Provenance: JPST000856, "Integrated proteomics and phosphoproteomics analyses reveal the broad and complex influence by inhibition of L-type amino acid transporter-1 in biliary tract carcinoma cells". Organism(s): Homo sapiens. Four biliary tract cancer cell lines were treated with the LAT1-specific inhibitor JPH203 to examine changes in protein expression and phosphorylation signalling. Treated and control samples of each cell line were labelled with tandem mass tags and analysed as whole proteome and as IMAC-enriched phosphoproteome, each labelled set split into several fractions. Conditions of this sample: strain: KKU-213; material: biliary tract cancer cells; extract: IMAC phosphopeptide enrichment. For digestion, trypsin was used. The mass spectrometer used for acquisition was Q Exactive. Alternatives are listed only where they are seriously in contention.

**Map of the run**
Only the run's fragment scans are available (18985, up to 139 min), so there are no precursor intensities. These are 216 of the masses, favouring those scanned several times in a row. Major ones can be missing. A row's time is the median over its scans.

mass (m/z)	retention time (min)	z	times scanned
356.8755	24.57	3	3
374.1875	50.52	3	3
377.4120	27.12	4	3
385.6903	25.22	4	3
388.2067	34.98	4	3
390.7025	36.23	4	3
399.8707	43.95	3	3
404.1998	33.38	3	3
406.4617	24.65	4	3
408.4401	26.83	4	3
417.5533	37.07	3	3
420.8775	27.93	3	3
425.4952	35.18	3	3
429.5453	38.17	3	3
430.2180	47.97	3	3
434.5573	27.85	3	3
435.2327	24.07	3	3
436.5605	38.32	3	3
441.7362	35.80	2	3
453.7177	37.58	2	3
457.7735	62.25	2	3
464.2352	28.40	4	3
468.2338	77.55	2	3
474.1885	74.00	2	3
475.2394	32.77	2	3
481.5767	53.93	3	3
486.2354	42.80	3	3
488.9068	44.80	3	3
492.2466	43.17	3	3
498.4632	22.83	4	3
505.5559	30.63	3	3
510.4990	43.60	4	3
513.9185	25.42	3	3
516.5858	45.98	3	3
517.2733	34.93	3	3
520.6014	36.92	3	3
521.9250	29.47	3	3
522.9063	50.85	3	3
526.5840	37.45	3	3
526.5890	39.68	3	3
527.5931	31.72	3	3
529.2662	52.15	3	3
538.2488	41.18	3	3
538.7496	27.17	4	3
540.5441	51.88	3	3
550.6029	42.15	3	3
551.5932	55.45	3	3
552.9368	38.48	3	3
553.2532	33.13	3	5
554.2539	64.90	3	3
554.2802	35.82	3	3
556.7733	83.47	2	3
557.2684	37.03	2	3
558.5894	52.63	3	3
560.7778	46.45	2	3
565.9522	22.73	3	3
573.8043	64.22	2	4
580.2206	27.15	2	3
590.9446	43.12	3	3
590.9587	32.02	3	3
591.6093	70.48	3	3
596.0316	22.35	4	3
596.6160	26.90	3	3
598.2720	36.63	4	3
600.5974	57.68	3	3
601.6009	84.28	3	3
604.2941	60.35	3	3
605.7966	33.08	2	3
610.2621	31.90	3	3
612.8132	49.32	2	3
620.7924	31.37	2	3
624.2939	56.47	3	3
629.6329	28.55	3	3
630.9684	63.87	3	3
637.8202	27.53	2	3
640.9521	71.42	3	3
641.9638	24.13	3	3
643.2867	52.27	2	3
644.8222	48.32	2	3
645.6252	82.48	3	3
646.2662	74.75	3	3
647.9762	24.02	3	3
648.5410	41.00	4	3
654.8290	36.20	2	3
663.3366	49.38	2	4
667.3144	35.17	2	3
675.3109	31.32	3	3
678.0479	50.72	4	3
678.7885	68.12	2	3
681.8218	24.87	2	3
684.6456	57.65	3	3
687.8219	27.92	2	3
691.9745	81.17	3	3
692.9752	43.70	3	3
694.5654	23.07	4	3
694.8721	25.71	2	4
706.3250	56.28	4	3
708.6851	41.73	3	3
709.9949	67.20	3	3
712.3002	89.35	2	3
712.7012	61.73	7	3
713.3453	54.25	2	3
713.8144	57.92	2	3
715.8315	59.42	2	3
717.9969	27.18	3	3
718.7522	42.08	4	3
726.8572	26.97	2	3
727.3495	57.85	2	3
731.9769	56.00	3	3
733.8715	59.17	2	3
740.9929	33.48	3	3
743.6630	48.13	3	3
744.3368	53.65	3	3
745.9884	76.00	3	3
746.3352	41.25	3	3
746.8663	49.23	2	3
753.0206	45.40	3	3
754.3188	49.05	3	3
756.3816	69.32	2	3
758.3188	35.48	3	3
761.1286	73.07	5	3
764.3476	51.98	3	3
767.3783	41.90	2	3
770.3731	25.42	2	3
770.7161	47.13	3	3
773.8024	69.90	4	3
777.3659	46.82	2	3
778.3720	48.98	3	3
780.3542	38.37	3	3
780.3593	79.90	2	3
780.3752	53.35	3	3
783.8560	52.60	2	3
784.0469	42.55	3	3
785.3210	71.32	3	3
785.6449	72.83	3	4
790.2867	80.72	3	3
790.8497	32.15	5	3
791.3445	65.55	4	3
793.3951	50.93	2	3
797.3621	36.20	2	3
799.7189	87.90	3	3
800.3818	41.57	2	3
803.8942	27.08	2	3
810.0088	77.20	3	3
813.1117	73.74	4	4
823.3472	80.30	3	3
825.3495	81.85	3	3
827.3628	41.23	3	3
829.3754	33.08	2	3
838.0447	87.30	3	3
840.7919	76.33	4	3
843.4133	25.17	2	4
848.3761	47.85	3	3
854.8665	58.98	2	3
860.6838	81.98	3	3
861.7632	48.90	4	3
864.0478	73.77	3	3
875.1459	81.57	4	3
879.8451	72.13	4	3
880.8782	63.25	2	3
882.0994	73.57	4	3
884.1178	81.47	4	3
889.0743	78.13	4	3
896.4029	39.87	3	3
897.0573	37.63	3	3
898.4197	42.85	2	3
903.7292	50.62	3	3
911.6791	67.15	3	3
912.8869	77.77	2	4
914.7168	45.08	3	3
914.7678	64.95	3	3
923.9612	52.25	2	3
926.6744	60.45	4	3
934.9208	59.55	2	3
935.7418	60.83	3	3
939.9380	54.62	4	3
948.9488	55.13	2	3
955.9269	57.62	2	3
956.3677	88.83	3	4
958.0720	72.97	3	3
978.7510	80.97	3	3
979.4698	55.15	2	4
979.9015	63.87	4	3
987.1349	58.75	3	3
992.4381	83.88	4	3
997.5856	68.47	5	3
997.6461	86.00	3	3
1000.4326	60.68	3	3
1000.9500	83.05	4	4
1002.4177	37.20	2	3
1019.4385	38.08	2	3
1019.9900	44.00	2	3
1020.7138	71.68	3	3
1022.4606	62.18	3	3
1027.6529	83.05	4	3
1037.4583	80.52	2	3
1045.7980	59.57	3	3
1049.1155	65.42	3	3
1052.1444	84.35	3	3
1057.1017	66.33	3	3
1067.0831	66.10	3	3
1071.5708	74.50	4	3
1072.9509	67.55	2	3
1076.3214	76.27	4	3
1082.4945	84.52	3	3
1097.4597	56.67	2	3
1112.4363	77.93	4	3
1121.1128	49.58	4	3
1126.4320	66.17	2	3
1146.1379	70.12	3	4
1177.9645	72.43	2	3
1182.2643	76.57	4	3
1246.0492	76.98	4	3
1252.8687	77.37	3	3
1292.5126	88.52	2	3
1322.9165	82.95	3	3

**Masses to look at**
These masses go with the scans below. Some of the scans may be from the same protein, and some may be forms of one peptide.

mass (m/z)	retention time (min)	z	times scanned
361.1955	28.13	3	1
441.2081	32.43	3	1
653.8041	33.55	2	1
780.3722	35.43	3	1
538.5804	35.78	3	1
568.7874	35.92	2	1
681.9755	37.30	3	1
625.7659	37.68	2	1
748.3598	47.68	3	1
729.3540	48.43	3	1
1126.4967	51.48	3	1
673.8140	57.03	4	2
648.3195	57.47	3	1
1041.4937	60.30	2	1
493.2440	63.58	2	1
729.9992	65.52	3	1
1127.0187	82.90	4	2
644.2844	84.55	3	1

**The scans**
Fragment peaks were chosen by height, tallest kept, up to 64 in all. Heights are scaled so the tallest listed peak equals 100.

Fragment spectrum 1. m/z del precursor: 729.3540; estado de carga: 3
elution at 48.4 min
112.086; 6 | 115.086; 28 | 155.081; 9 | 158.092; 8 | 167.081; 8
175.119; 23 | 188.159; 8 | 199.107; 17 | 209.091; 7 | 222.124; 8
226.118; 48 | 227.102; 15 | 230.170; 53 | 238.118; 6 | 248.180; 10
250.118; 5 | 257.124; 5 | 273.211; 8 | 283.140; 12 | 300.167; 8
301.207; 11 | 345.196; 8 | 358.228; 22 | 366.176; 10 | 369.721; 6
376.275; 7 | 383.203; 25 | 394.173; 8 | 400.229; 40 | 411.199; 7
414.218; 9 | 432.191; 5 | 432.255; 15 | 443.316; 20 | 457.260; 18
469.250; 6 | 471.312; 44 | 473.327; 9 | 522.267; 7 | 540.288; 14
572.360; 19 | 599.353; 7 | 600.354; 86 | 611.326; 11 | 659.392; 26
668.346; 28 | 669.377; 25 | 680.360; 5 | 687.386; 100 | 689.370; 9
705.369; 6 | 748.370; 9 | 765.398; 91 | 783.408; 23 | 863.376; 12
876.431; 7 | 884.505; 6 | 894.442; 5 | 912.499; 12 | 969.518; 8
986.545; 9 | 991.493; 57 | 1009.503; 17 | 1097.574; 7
Peak identities:
b_5 687.386
y_8-H3PO4 765.398
b_4 600.354
y_10-H3PO4 991.493
cleaved tag 230.170
PQ internal 226.118
b_3 471.312
y_3 400.229
y_7-H3PO4 668.346
a_5 659.392
y_3-NH3 383.203
b_5-H2O 669.377
y_1 175.119
b_2 358.228
a_3 443.316
a_4 572.360
PE-CO internal 199.107
PE internal 227.102
y_5-H3PO4 540.288
y_8 863.376
PQG internal 283.140
b_7 912.499
y_6-H3PO4 611.326
b_1 301.207
PG internal 155.081
b_8 969.518
a_1 273.211
y_1-NH3 158.092
b_9 1097.574
PE-H2O internal 209.091
PQGQ internal 411.199
a_7 884.505
imm R-NH3 112.086
y_4-H3PO4 469.250
y_9-H3PO4 894.442
y_8 2+ 432.191
Best hit: [TMT6plex]-AGLESPQGQPEPGAAS[Phospho]PQR
Probability: 0.99
Not ruled out: none found
Source protein: Coiled-coil domain-containing protein 86 (CCDC86, Q9H6F5)

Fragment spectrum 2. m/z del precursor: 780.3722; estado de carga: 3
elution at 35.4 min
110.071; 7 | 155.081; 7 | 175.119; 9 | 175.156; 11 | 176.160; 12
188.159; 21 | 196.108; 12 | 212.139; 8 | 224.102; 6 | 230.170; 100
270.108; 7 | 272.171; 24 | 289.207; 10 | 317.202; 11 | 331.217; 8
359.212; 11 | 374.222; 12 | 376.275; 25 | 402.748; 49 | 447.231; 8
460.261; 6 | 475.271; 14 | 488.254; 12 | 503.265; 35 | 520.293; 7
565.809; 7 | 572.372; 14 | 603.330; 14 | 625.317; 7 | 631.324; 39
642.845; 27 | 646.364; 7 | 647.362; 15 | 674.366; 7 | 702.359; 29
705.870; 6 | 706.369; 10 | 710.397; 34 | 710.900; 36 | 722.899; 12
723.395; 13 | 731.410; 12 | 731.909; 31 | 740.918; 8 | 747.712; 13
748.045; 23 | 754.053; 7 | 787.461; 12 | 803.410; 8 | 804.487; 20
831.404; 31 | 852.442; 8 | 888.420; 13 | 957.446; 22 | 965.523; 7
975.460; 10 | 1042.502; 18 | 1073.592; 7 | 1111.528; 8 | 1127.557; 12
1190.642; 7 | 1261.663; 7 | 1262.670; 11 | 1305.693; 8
Peak identities:
cleaved tag 230.170
y_5 2+ 402.748
b_4 631.324
b_3 503.265
b_6 831.404
b_5 702.359
y_11 2+ 642.845
y_1 376.275
precursor-H3PO4 3+ 13C 748.045
b_8-H3PO4 957.446
y_5 804.487
a_3 475.271
a_4 603.330
y_3-NH3 572.372
precursor-H3PO4 3+ 747.712
b_7 888.420
y_5-NH3 787.461
b_2 374.222
b_1 317.202
y_13-H3PO4 2+ 13C 706.369
a_1 289.207
a_6 803.410
b_10-H3PO4 1111.528
a_5 674.366
PG internal 155.081
y_8 1073.592
PGD internal 270.108
y_9 2+ 565.809
y_13-H3PO4 2+ 705.870
y_6 2+ 460.261
Best hit: [TMT6plex]-SGEQAEGS[Phospho]PGGPGDSQGRK[TMT6plex]
Probability: 0.99
Not ruled out: none found
Source protein: Cyclin-dependent kinase inhibitor 1 (CDKN1A, P38936)

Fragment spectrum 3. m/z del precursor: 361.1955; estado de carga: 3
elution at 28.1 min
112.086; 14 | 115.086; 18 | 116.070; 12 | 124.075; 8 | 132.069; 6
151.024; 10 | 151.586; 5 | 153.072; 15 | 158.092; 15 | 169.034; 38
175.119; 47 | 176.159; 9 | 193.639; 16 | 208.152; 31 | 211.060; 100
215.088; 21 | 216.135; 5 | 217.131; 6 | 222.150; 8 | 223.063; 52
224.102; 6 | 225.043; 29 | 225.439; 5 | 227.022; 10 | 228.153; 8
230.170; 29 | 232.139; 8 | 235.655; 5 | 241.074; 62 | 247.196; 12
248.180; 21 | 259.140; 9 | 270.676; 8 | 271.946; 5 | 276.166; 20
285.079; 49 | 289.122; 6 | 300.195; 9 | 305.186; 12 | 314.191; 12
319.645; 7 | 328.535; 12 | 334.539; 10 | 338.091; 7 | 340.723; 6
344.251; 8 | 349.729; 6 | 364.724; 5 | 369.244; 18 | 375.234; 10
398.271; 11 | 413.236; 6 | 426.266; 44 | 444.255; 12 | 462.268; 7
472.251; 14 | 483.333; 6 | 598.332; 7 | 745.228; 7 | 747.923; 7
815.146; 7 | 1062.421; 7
Peak identities:
y_1 175.119
b_2-NH3 426.266
cleaved tag 230.170
y_2 276.166
b_1 2+ 193.639
y_1-NH3 158.092
imm R-NH3 112.086
b_4-H3PO4 2+ 305.186
y_4-H3PO4 444.255
precursor-H3PO4 3+ 328.535
y_3 375.234
y_2-NH3 259.140
b_2 2+ 222.150
b_3 2+ 270.676
y_6-H3PO4 598.332
Best hit: [TMT6plex]-RGPS[Phospho]VTR
Probability: 0.99
Not ruled out: none found
Source protein: Chloride channel protein 2 (CLCN2, P51788)

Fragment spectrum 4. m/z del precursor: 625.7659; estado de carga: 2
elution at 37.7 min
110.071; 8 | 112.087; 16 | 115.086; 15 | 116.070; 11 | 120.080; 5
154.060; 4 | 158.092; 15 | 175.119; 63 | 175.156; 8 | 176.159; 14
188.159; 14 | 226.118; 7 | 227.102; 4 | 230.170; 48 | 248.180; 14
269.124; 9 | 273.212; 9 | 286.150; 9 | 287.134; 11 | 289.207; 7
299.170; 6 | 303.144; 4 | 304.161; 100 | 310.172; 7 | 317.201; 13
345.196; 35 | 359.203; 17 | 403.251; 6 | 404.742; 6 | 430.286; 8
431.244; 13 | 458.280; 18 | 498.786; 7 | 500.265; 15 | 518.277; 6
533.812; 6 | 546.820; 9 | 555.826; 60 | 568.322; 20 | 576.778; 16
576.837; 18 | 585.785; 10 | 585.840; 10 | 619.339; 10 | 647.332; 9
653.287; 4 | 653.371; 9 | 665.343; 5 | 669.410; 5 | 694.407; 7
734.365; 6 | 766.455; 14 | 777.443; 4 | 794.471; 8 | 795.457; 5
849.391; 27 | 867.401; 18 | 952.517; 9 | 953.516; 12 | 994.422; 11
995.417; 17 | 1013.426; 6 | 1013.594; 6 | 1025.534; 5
Peak identities:
y_2 304.161
y_1 175.119
cleaved tag 230.170
b_6-H3PO4 849.391
imm R-NH3 112.087
precursor-H3PO4 2+ 576.778
y_1-NH3 158.092
b_3-H3PO4 500.265
b_1 317.201
b_2 431.244
y_2-NH3 287.134
b_4-H3PO4 647.332
y_2-H2O 286.150
a_1 289.207
b_5-H3PO4 734.365
a_2 403.251
imm F 120.080
y_5 653.287
Best hit: [TMT6plex]-SNS[Phospho]FSDER
Probability: 0.55
Not ruled out: [TMT6plex]-SNSFS[Phospho]DER (confidence 0.45)
Source protein: Neuroblast differentiation-associated protein AHNAK (AHNAK, Q09666)

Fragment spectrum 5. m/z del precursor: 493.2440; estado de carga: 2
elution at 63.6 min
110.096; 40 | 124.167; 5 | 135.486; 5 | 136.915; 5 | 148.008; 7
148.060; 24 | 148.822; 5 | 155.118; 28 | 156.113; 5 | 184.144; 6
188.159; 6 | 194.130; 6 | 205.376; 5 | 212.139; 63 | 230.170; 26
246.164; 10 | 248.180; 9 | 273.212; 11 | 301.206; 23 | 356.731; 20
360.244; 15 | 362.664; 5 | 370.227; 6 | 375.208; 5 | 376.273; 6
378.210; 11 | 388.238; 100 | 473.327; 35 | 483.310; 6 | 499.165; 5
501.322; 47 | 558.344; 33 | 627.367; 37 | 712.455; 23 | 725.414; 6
Peak identities:
b_2 388.238
b_3 501.322
b_5-H3PO4 627.367
a_3 473.327
b_4 558.344
cleaved tag 230.170
y_1 148.060
b_1 301.206
a_2 360.244
a_1 273.212
b_2-H2O 370.227
b_3-H2O 483.310
Best hit: [TMT6plex]-ASLGS[Phospho]LE
Probability: 0.99
Not ruled out: none found
Source protein: Neuroblast differentiation-associated protein AHNAK (AHNAK, Q09666)

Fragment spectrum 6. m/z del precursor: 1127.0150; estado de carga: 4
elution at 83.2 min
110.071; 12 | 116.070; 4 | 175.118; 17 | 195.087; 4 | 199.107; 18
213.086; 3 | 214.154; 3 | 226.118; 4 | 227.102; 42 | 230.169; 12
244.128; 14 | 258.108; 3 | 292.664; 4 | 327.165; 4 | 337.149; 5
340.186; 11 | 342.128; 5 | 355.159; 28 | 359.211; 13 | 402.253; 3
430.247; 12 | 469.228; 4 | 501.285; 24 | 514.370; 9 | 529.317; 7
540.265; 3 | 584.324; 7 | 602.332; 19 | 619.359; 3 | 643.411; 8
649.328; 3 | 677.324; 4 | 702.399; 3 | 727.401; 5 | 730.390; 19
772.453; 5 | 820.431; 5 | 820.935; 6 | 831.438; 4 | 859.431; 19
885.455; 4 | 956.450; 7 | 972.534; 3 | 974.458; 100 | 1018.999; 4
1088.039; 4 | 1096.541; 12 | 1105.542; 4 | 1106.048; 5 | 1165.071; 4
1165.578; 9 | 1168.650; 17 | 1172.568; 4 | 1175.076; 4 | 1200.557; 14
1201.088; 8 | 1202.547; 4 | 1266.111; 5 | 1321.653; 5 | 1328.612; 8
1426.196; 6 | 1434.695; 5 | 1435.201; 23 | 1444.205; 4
Peak identities:
b_7 974.458
PE internal 227.102
PEQ internal 355.159
b_3 501.285
b_6 859.431
b_4 602.332
b_5 730.390
PE-CO internal 199.107
y_10 1168.650
y_1 175.118
b_9 1200.557
AAT internal 244.128
b_1 359.211
cleaved tag 230.169
b_2 430.247
imm H 110.071
LPE internal 340.186
y_4 514.370
y_5 643.411
b_10 1328.612
b_7-H2O 956.450
b_4-H2O 584.324
y_14 2+ 13C 820.935
y_6 772.453
y_12 2+ 727.401
EDP internal 342.128
PEQ-H2O internal 337.149
y_14 2+ 820.431
PELEAH internal 677.324
AAT-H2O internal 226.118
HG internal 195.087
a_6 831.438
PELE internal 469.228
QE internal 258.108
PELEA internal 540.265
a_2 402.253
DP internal 213.086
y_8 972.534
a_5 702.399
Best hit: [TMT6plex]-EAATQEDPEQLPELEAHGVS[Phospho]ES[Phospho]EGEERPVAEEEILLR
Probability: 0.99
Not ruled out: none found
Source protein: U3 small nucleolar RNA-associated protein 14 homolog A (UTP14A, Q9BVJ6)

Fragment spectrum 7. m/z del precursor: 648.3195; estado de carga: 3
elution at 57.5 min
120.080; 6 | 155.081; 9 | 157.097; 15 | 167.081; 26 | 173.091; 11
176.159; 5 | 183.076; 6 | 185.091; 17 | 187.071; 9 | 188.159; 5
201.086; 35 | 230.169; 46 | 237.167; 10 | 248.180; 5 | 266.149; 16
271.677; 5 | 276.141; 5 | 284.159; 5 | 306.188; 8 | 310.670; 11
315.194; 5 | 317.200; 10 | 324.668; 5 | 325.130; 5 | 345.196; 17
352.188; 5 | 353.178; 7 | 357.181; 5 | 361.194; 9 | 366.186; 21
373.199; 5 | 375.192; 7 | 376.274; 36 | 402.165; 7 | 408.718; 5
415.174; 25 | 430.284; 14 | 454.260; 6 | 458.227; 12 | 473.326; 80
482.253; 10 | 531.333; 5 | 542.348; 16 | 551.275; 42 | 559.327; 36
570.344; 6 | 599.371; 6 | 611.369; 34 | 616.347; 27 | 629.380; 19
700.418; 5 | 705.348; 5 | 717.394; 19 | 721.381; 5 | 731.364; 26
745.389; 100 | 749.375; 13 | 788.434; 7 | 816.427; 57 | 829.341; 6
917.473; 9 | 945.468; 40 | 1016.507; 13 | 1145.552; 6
Peak identities:
b_5 745.389
y_2 473.326
b_6 816.427
cleaved tag 230.169
b_7 945.468
y_1 376.274
b_3 559.327
EA internal 201.086
b_4 616.347
y_4-H3PO4 629.380
a_5 717.394
y_3-H3PO4 542.348
b_2 430.284
b_8 1016.507
EA-CO internal 173.091
b_1 317.200
y_2 2+ 237.167
a_7 917.473
EG internal 187.071
a_6 788.434
EA-H2O internal 183.076
b_9 1145.552
y_4-H3PO4 2+ 315.194
a_3 531.333
y_5-H3PO4 700.418
y_3-H3PO4 2+ 271.677
Best hit: [TMT6plex]-SLEGEAEAEASS[Phospho]PK[TMT6plex]
Probability: 0.98
Not ruled out: none found
Source protein: Neuroblast differentiation-associated protein AHNAK (AHNAK, Q09666)

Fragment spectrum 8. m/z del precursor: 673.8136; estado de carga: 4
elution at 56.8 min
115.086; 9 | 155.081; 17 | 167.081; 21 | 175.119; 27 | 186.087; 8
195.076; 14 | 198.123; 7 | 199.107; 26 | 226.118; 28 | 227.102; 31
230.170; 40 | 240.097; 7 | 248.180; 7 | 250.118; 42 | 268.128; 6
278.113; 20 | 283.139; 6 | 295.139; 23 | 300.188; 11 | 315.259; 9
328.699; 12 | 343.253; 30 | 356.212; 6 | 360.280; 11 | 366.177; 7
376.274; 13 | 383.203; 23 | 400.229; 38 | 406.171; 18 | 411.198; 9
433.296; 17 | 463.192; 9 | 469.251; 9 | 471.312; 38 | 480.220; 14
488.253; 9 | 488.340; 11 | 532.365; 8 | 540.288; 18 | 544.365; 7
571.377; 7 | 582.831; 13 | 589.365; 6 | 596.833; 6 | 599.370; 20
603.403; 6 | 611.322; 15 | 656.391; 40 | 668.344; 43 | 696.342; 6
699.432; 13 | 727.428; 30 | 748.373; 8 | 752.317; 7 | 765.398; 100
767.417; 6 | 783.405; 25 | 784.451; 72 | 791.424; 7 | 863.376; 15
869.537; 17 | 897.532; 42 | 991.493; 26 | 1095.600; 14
Relative to scan 1, this peptide measures about 506.19 Da heavier. The peaks in common include scan 1's y_1, y_3 and y_8.
Peak identities:
y_8-H3PO4 765.398
b_6 784.451
y_7-H3PO4 668.344
b_7 897.532
cleaved tag 230.170
b_4 656.391
b_2 471.312
y_3 400.229
PE internal 227.102
b_1 343.253
b_5 727.428
PQ internal 226.118
y_1 175.119
y_10-H3PO4 991.493
PE-CO internal 199.107
y_3-NH3 383.203
b_3 599.370
y_5-H3PO4 540.288
a_7 869.537
PG internal 155.081
y_8 863.376
y_6-H3PO4 611.322
b_9-H3PO4 1095.600
a_5 699.432
y_4-H3PO4 469.251
a_1 315.259
PQGQ internal 411.198
QG internal 186.087
PQ-CO internal 198.123
a_3 571.377
b_6-NH3 767.417
PQG internal 283.139
Best hit: [TMT6plex]-LQQGAGLES[Phospho]PQGQPEPGAAS[Phospho]PQR
Probability: 0.99
Not ruled out: none found
Source protein: Coiled-coil domain-containing protein 86 (CCDC86, Q9H6F5)

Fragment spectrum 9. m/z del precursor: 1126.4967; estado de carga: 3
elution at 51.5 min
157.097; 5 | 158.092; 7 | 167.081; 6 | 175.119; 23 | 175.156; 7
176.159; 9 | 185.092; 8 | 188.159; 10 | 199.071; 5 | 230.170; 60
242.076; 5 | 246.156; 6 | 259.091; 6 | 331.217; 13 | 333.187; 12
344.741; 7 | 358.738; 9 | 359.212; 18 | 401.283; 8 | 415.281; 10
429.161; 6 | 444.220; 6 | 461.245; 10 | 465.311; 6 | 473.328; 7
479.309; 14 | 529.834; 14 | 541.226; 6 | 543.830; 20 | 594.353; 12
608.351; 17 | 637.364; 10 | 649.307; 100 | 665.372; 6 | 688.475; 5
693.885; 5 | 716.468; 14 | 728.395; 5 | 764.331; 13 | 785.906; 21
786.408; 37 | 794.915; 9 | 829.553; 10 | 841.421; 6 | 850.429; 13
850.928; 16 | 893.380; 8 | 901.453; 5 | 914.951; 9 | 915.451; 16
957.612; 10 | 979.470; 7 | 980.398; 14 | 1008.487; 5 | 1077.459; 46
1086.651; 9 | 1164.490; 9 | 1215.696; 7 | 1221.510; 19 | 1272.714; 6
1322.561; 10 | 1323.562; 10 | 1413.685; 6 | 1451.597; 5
Peak identities:
y_6 649.307
cleaved tag 230.170
y_10 1077.459
b_11-H3PO4 2+ 13C 786.408
y_1 175.119
b_11-H3PO4 2+ 785.906
b_5 2+ 543.830
y_12 1221.510
b_1 359.212
b_6 2+ 608.351
b_13-H3PO4 2+ 13C 915.451
b_12-H3PO4 2+ 13C 850.928
b_4 2+ 479.309
y_9 980.398
b_2 716.468
a_1 331.217
b_12-H3PO4 2+ 850.429
y_7 764.331
y_3 333.187
b_4 957.612
b_3 2+ 415.281
y_13 13C 1323.562
y_13 1322.561
b_3 829.553
y_4 461.245
b_5 1086.651
b_2 2+ 358.738
b_13-H3PO4 2+ 914.951
y_11 1164.490
SP internal 185.092
y_8 893.380
y_1-NH3 158.092
b_6 1215.696
b_14-H3PO4 2+ 979.470
SP-H2O internal 167.081
b_8 2+ 665.372
b_7 1272.714
EE internal 259.091
y_2 246.156
y_4-NH3 444.220
PSED internal 429.161
b_10-H3PO4 2+ 728.395
y_14 1451.597
SP-CO internal 157.097
a_2 688.475
b_9 2+ 693.885
Best hit: [TMT6plex]-EK[TMT6plex]LQEEGGGS[Phospho]DEEETGSPSEDGMQSAR
Probability: 0.99
Not ruled out: none found
Source protein: Periodic tryptophan protein 1 homolog (PWP1, Q13610)

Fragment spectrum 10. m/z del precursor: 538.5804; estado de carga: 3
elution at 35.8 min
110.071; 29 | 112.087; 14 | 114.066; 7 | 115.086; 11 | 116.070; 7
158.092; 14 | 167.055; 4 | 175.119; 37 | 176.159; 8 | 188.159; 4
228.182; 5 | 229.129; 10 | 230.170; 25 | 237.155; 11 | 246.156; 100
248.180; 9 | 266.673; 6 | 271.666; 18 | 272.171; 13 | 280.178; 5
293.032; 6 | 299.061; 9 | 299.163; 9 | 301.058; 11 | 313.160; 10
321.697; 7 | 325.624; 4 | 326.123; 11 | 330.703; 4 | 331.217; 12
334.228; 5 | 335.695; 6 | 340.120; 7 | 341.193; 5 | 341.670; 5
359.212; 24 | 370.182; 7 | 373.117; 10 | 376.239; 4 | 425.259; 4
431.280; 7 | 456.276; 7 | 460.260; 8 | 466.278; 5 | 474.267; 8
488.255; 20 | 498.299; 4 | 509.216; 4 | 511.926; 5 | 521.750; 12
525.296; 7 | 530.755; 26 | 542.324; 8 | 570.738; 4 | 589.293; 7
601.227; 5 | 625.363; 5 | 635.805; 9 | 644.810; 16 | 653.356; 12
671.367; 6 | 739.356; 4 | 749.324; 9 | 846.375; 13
Peak identities:
y_2 246.156
y_1 175.119
cleaved tag 230.170
b_3-H3PO4 2+ 271.666
imm R-NH3 112.087
y_1-NH3 158.092
y_7 846.375
b_7-H3PO4 2+ 521.750
b_2 2+ 237.155
y_2-NH3 229.129
PC[Carbamidomethyl]D internal 373.117
b_9-H3PO4 2+ 635.805
y_6 749.324
b_3-H3PO4 542.324
y_4 474.267
y_5 589.293
b_2-NH3 456.276
b_4-H3PO4 2+ 335.695
PC[Carbamidomethyl]DLD internal 601.227
b_7 2+ 570.738
Best hit: [TMT6plex]-SRS[Phospho]QPC[Carbamidomethyl]DLDAR
Probability: 0.98
Not ruled out: none found
Source protein: Protein FAM53C (FAM53C, Q9NYF3)

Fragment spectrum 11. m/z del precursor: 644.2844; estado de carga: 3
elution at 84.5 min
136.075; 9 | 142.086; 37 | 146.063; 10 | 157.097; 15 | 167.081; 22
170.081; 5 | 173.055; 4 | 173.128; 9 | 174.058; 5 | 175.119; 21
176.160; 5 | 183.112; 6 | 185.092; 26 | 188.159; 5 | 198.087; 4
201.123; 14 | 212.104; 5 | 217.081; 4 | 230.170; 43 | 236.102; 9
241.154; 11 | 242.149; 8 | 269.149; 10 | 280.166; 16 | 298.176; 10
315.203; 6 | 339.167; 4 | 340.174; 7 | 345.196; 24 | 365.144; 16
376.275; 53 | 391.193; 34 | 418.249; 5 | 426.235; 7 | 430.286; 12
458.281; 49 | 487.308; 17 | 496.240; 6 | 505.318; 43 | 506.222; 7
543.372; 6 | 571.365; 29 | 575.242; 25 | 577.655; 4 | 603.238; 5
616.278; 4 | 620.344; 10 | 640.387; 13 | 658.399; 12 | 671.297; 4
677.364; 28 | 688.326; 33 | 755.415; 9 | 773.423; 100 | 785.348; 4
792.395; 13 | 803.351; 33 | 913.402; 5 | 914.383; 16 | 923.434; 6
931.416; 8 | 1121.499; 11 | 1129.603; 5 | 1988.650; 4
Peak identities:
y_1 376.275
y_2 505.318
cleaved tag 230.170
y_4 677.364
y_2-H2O 487.308
y_5 792.395
y_8-H2O 1121.499
a_1 146.063
y_3 620.344
y_6 923.434
b_1 174.058
Best hit: [Acetyl]-MLPS[Phospho]LQESMDGDEK[TMT6plex]
Probability: 0.65
Not ruled out: [Acetyl]-MLPSLQES[Phospho]MDGDEK[TMT6plex] (confidence 0.35)
Source protein: Protein Njmu-R1 (C17orf75, Q9HAS0)

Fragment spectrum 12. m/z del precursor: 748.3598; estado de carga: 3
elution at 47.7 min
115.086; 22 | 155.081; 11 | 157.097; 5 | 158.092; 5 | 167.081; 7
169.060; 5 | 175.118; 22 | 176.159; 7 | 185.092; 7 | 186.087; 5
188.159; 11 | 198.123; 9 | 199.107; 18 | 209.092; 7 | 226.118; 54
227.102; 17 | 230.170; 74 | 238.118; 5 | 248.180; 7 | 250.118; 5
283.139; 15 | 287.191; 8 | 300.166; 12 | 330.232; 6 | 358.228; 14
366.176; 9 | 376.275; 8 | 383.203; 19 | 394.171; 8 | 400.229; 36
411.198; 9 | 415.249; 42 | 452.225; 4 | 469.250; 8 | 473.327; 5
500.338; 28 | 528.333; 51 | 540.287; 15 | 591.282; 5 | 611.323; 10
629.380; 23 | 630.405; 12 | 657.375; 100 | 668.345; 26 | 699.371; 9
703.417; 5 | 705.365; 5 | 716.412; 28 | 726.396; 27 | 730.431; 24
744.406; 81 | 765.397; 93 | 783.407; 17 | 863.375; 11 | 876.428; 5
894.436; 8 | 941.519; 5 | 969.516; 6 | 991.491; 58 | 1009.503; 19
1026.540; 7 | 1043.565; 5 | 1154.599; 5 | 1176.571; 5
Relative to scan 1, this peptide measures about 57.02 Da heavier. Recurring here: that scan's y_1, y_3 and y_8. Shifted by that mass: scan 1's b_1 to 358.228 (b_2 here), b_2 to 415.249 (b_3 here), b_3 to 528.333 (b_4 here), b_4 to 657.375 (b_5 here), b_5 to 744.406 (b_6 here).
Peak identities:
b_5 657.375
y_8-H3PO4 765.397
b_6 744.406
cleaved tag 230.170
y_10-H3PO4 991.491
PQ internal 226.118
b_4 528.333
b_3 415.249
y_3 400.229
a_6 716.412
a_4 500.338
b_6-H2O 726.396
y_7-H3PO4 668.345
a_5 629.380
y_1 175.118
y_3-NH3 383.203
b_9-NH3 1009.503
PE-CO internal 199.107
PE internal 227.102
PQG internal 283.139
y_5-H3PO4 540.287
b_2 358.228
y_8 863.375
PG internal 155.081
y_6-H3PO4 611.323
PQGQ internal 411.198
PQ-CO internal 198.123
y_4-H3PO4 469.250
b_1 287.191
y_9-H3PO4 894.436
PE-H2O internal 209.092
b_9 1026.540
SP-H2O internal 167.081
SP internal 185.092
b_8 969.516
a_2 330.232
QG internal 186.087
y_12-H3PO4 1176.571
SP-CO internal 157.097
b_10 1154.599
y_1-NH3 158.092
a_8 941.519
Best hit: [TMT6plex]-GAGLESPQGQPEPGAAS[Phospho]PQR
Probability: 0.99
Not ruled out: none found
Source protein: Coiled-coil domain-containing protein 86 (CCDC86, Q9H6F5)

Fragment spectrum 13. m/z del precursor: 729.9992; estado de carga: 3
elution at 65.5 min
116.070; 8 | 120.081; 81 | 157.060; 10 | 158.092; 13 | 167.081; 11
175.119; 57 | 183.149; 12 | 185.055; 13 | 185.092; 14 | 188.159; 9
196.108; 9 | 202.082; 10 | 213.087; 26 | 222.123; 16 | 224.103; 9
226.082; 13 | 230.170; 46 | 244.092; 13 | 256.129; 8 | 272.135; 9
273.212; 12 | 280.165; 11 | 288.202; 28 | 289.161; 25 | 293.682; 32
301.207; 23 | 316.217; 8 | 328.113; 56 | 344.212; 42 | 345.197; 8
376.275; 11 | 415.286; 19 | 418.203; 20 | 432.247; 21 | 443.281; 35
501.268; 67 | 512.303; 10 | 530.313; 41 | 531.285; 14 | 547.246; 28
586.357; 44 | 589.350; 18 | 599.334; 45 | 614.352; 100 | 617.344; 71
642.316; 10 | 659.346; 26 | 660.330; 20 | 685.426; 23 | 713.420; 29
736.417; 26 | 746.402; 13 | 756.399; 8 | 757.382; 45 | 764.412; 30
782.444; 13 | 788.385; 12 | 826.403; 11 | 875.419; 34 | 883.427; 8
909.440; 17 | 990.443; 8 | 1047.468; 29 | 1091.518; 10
Peak identities:
b_4-H3PO4 614.352
b_3-H3PO4 501.268
y_1 175.119
cleaved tag 230.170
y_7 875.419
b_5-H3PO4 713.420
y_9 1047.468
y_2 288.202
y_5 659.346
b_1 301.207
b_2 432.247
y_4 531.285
y_1-NH3 158.092
a_1 273.212
y_6 788.385
y_5-NH3 642.316
y_8 990.443
Best hit: [TMT6plex]-AMS[Phospho]LVSNEGDSEQNEIR
Probability: 0.99
Not ruled out: none found
Source protein: Inositol 1,4,5-trisphosphate-gated calcium channel ITPR2 (ITPR2, Q14571)

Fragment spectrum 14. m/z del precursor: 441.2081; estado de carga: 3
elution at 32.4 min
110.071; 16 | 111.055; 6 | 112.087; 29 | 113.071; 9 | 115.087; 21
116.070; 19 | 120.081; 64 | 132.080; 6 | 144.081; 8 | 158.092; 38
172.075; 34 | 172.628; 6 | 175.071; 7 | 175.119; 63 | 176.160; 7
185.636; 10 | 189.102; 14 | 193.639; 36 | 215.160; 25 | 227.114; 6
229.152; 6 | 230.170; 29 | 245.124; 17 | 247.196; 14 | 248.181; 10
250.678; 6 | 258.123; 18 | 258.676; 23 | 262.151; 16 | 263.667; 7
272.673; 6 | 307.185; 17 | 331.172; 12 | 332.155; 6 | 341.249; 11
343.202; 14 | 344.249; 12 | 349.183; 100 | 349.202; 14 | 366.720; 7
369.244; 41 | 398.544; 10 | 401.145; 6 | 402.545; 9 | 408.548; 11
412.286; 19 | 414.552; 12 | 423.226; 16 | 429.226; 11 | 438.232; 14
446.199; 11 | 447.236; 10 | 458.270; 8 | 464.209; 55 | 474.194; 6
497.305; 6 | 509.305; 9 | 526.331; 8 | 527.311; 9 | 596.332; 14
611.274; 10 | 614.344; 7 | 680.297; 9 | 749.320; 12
Peak identities:
y_3 349.183
imm F 120.081
y_1 175.119
y_4 464.209
y_1-NH3 158.092
b_1 2+ 193.639
imm R-NH3 112.087
cleaved tag 230.170
b_4-H3PO4 2+ 307.185
y_2-NH3 245.124
y_2 262.151
b_6-H3PO4 2+ 438.232
y_3-H2O 331.172
precursor-H3PO4 3+ 408.548
y_4-H2O 446.199
y_5 611.274
b_3-NH3 527.311
y_6-H3PO4 680.297
b_3-H2O 526.331
b_3-H2O 2+ 263.667
SS internal 175.071
y_3-NH3 332.155
b_3 2+ 272.673
Best hit: [TMT6plex]-RASS[Phospho]FDSSR
Probability: 0.75
Not ruled out: [TMT6plex]-RAS[Phospho]SFDSSR (confidence 0.25)
Source protein: Pecanex-like protein 1 (PCNX1, Q96RV3)

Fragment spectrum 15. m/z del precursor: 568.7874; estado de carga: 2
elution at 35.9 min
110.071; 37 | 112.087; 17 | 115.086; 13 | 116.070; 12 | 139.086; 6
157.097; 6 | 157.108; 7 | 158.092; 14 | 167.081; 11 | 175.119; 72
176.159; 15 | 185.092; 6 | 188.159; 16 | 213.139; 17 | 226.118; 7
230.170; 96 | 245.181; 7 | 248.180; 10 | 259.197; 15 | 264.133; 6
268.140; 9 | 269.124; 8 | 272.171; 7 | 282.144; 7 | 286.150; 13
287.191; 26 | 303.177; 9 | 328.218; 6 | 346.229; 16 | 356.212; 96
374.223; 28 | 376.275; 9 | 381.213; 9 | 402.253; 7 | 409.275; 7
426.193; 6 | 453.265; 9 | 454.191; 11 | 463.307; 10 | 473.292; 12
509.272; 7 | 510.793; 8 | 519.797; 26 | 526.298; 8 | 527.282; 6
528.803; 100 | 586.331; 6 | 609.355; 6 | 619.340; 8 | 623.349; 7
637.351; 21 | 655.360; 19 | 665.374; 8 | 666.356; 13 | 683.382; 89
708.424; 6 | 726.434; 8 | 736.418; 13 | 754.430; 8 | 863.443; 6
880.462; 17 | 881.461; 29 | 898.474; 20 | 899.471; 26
Peak identities:
cleaved tag 230.170
b_2-H3PO4 356.212
y_6 683.382
y_1 175.119
precursor-H3PO4 2+ 519.797
b_1 287.191
b_5-H3PO4 637.351
imm R-NH3 112.087
a_1 259.197
y_1-NH3 158.092
y_6-NH3 666.356
y_2-NH3 286.150
b_6-H3PO4 736.418
b_2 454.191
y_2 303.177
b_3-H3PO4 453.265
PPSV internal 381.213
y_6-H2O 665.374
PPSVQ internal 509.272
PPS internal 282.144
y_1-H2O 157.108
a_2 426.193
y_5 586.331
PPS-H2O internal 264.133
Best hit: [TMT6plex]-GS[Phospho]PPSVQR
Probability: 0.99
Not ruled out: none found
Source protein: Coiled-coil domain-containing protein 86 (CCDC86, Q9H6F5)

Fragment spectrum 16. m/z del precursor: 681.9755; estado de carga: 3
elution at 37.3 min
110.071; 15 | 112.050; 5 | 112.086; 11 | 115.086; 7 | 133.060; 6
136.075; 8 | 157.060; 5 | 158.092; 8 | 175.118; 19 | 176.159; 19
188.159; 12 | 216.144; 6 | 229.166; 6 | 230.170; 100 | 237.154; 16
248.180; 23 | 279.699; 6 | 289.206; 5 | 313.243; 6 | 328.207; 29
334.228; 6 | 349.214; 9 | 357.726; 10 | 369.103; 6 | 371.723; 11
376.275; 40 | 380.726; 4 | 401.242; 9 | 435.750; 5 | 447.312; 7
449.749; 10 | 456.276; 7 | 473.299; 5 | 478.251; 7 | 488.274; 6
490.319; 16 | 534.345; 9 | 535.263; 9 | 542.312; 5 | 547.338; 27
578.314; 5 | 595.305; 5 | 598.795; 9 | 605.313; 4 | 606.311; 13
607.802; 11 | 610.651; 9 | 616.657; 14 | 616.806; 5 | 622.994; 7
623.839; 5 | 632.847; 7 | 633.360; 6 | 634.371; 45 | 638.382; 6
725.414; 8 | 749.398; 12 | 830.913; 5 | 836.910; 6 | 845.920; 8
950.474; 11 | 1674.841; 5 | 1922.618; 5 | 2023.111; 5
Peak identities:
cleaved tag 230.170
y_4 634.371
y_1 376.275
b_4-H3PO4 2+ 328.207
y_3 547.338
y_2 490.319
b_2 2+ 237.154
y_5 749.398
imm R-NH3 112.086
y_7 950.474
b_5-H3PO4 2+ 371.723
b_2-NH3 456.276
b_2 473.299
a_1 289.206
Best hit: [TMT6plex]-SRLS[Phospho]SSS[Phospho]SNDSGNK[TMT6plex]
Probability: 0.50
Not ruled out: [TMT6plex]-SRLS[Phospho]SS[Phospho]SSNDSGNK[TMT6plex] (confidence 0.35); [TMT6plex]-SRLS[Phospho]SSSS[Phospho]NDSGNK[TMT6plex] (confidence 0.05)
Source protein: Neuroblast differentiation-associated protein AHNAK (AHNAK, Q09666)

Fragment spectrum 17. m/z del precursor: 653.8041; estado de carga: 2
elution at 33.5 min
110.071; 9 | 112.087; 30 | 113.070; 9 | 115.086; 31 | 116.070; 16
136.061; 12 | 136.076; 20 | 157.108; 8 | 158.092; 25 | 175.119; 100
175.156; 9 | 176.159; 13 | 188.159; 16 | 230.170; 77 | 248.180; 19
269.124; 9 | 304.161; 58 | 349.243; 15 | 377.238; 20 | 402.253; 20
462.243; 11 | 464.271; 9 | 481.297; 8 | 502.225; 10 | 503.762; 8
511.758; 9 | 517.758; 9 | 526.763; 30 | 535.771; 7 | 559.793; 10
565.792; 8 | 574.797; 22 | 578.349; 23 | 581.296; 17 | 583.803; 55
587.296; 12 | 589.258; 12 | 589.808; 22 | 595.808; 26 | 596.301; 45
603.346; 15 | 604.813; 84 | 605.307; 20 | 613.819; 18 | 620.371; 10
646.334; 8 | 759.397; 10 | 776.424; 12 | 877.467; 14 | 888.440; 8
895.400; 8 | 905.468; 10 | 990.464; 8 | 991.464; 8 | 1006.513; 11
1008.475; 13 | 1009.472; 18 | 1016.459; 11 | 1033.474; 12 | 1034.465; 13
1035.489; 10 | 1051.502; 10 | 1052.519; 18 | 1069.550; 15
Peak identities:
y_1 175.119
precursor-H3PO4 2+ 604.813
cleaved tag 230.170
y_2 304.161
imm R-NH3 112.087
y_1-NH3 158.092
b_1 377.238
a_1 349.243
b_3-NH3 603.346
y_5-H3PO4 589.258
b_5-H3PO4 776.424
b_6-H3PO4 905.468
b_6 2+ 502.225
b_3 620.371
b_7-H3PO4 2+ 517.758
b_2 464.271
y_1-H2O 157.108
Best hit: [TMT6plex]-FSRSS[Phospho]EER
Probability: 0.55
Not ruled out: [TMT6plex]-FSRS[Phospho]SEER (confidence 0.40)
Source protein: 3'-5' RNA nuclease TATDN2 (TATDN2, Q93075)

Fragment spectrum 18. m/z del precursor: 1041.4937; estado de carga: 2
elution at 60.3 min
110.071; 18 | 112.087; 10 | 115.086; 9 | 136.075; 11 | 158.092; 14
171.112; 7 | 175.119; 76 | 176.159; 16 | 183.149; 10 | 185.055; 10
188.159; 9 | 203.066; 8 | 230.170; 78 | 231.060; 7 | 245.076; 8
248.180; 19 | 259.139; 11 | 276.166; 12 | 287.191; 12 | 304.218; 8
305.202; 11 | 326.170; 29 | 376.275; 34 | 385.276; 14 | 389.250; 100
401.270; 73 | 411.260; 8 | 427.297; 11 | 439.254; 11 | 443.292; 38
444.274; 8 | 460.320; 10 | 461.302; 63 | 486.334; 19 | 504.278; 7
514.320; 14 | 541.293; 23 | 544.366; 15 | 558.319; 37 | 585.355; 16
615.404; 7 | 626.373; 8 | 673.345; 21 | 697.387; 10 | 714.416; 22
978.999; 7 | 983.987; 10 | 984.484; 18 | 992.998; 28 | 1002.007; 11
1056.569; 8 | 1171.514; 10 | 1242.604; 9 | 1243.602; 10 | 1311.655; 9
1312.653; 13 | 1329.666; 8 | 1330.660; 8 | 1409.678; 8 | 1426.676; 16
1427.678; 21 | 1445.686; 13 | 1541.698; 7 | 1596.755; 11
Peak identities:
y_3 389.250
cleaved tag 230.170
y_1 175.119
b_2 443.292
b_3 558.319
PLD internal 326.170
b_3-NH3 541.293
y_6 714.416
y_13-H3PO4 13C 1427.678
b_4 673.345
y_13-H3PO4 1426.676
y_1-NH3 158.092
y_12-H3PO4 13C 1312.653
b_1 287.191
y_2 276.166
y_2-NH3 259.139
PLDL internal 439.254
y_6-NH3 697.387
imm R-NH3 112.087
b_9-H3PO4 1171.514
y_12-H3PO4 1311.655
y_9 1056.569
y_4 504.278
y_14-H3PO4 1541.698
Best hit: [TMT6plex]-GRN[Deamidated]DS[Phospho]GEENVPLDLTR
Probability: 0.90
Not ruled out: none found
Source protein: Rapamycin-insensitive companion of mTOR (RICTOR, Q6R327)

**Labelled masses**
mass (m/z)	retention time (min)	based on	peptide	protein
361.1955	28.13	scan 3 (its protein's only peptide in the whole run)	[TMT6plex]-RGPS[Phospho]VTR	CLCN2 (rests on one peptide)
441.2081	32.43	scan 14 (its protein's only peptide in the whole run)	[TMT6plex]-RASS[Phospho]FDSSR (site uncertain)	PCNX1 (rests on one peptide)
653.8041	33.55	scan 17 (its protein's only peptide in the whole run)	[TMT6plex]-FSRSS[Phospho]EER (site uncertain)	TATDN2 (rests on one peptide)
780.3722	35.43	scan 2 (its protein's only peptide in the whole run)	[TMT6plex]-SGEQAEGS[Phospho]PGGPGDSQGRK[TMT6plex]	CDKN1A (rests on one peptide)
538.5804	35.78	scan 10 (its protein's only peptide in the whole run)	[TMT6plex]-SRS[Phospho]QPC[Carbamidomethyl]DLDAR	FAM53C (rests on one peptide)
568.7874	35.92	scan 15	[TMT6plex]-GS[Phospho]PPSVQR	CCDC86
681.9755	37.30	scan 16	[TMT6plex]-SRLS[Phospho]SSS[Phospho]SNDSGNK[TMT6plex] (site uncertain)	AHNAK
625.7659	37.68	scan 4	[TMT6plex]-SNS[Phospho]FSDER (site uncertain)	AHNAK
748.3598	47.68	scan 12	[TMT6plex]-GAGLESPQGQPEPGAAS[Phospho]PQR	CCDC86
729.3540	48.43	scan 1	[TMT6plex]-AGLESPQGQPEPGAAS[Phospho]PQR	CCDC86
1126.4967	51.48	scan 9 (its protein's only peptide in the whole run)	[TMT6plex]-EK[TMT6plex]LQEEGGGS[Phospho]DEEETGSPSEDGMQSAR	PWP1 (rests on one peptide)
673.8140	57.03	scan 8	[TMT6plex]-LQQGAGLES[Phospho]PQGQPEPGAAS[Phospho]PQR	CCDC86
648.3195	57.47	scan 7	[TMT6plex]-SLEGEAEAEASS[Phospho]PK[TMT6plex]	AHNAK
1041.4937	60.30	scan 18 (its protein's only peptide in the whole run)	[TMT6plex]-GRN[Deamidated]DS[Phospho]GEENVPLDLTR	RICTOR (rests on one peptide)
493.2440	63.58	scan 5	[TMT6plex]-ASLGS[Phospho]LE	AHNAK
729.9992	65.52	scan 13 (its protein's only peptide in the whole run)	[TMT6plex]-AMS[Phospho]LVSNEGDSEQNEIR	ITPR2 (rests on one peptide)
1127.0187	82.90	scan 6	[TMT6plex]-EAATQEDPEQLPELEAHGVS[Phospho]ES[Phospho]EGEERPVAEEEILLR	UTP14A
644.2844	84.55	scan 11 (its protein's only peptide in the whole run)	[Acetyl]-MLPS[Phospho]LQESMDGDEK[TMT6plex] (site uncertain)	C17orf75 (rests on one peptide)

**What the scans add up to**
- Scans 1, 8, 12 and 15: 4 peptides of Coiled-coil domain-containing protein 86 (CCDC86, Q9H6F5). These scans cover residues 46-53 and 72-94 of its 360 residues.
- Scans 4, 5, 7 and 16: 4 peptides of Neuroblast differentiation-associated protein AHNAK (AHNAK, Q09666). These scans cover residues 5748-5765, 5780-5787 and 5860-5873 of its 5890 residues.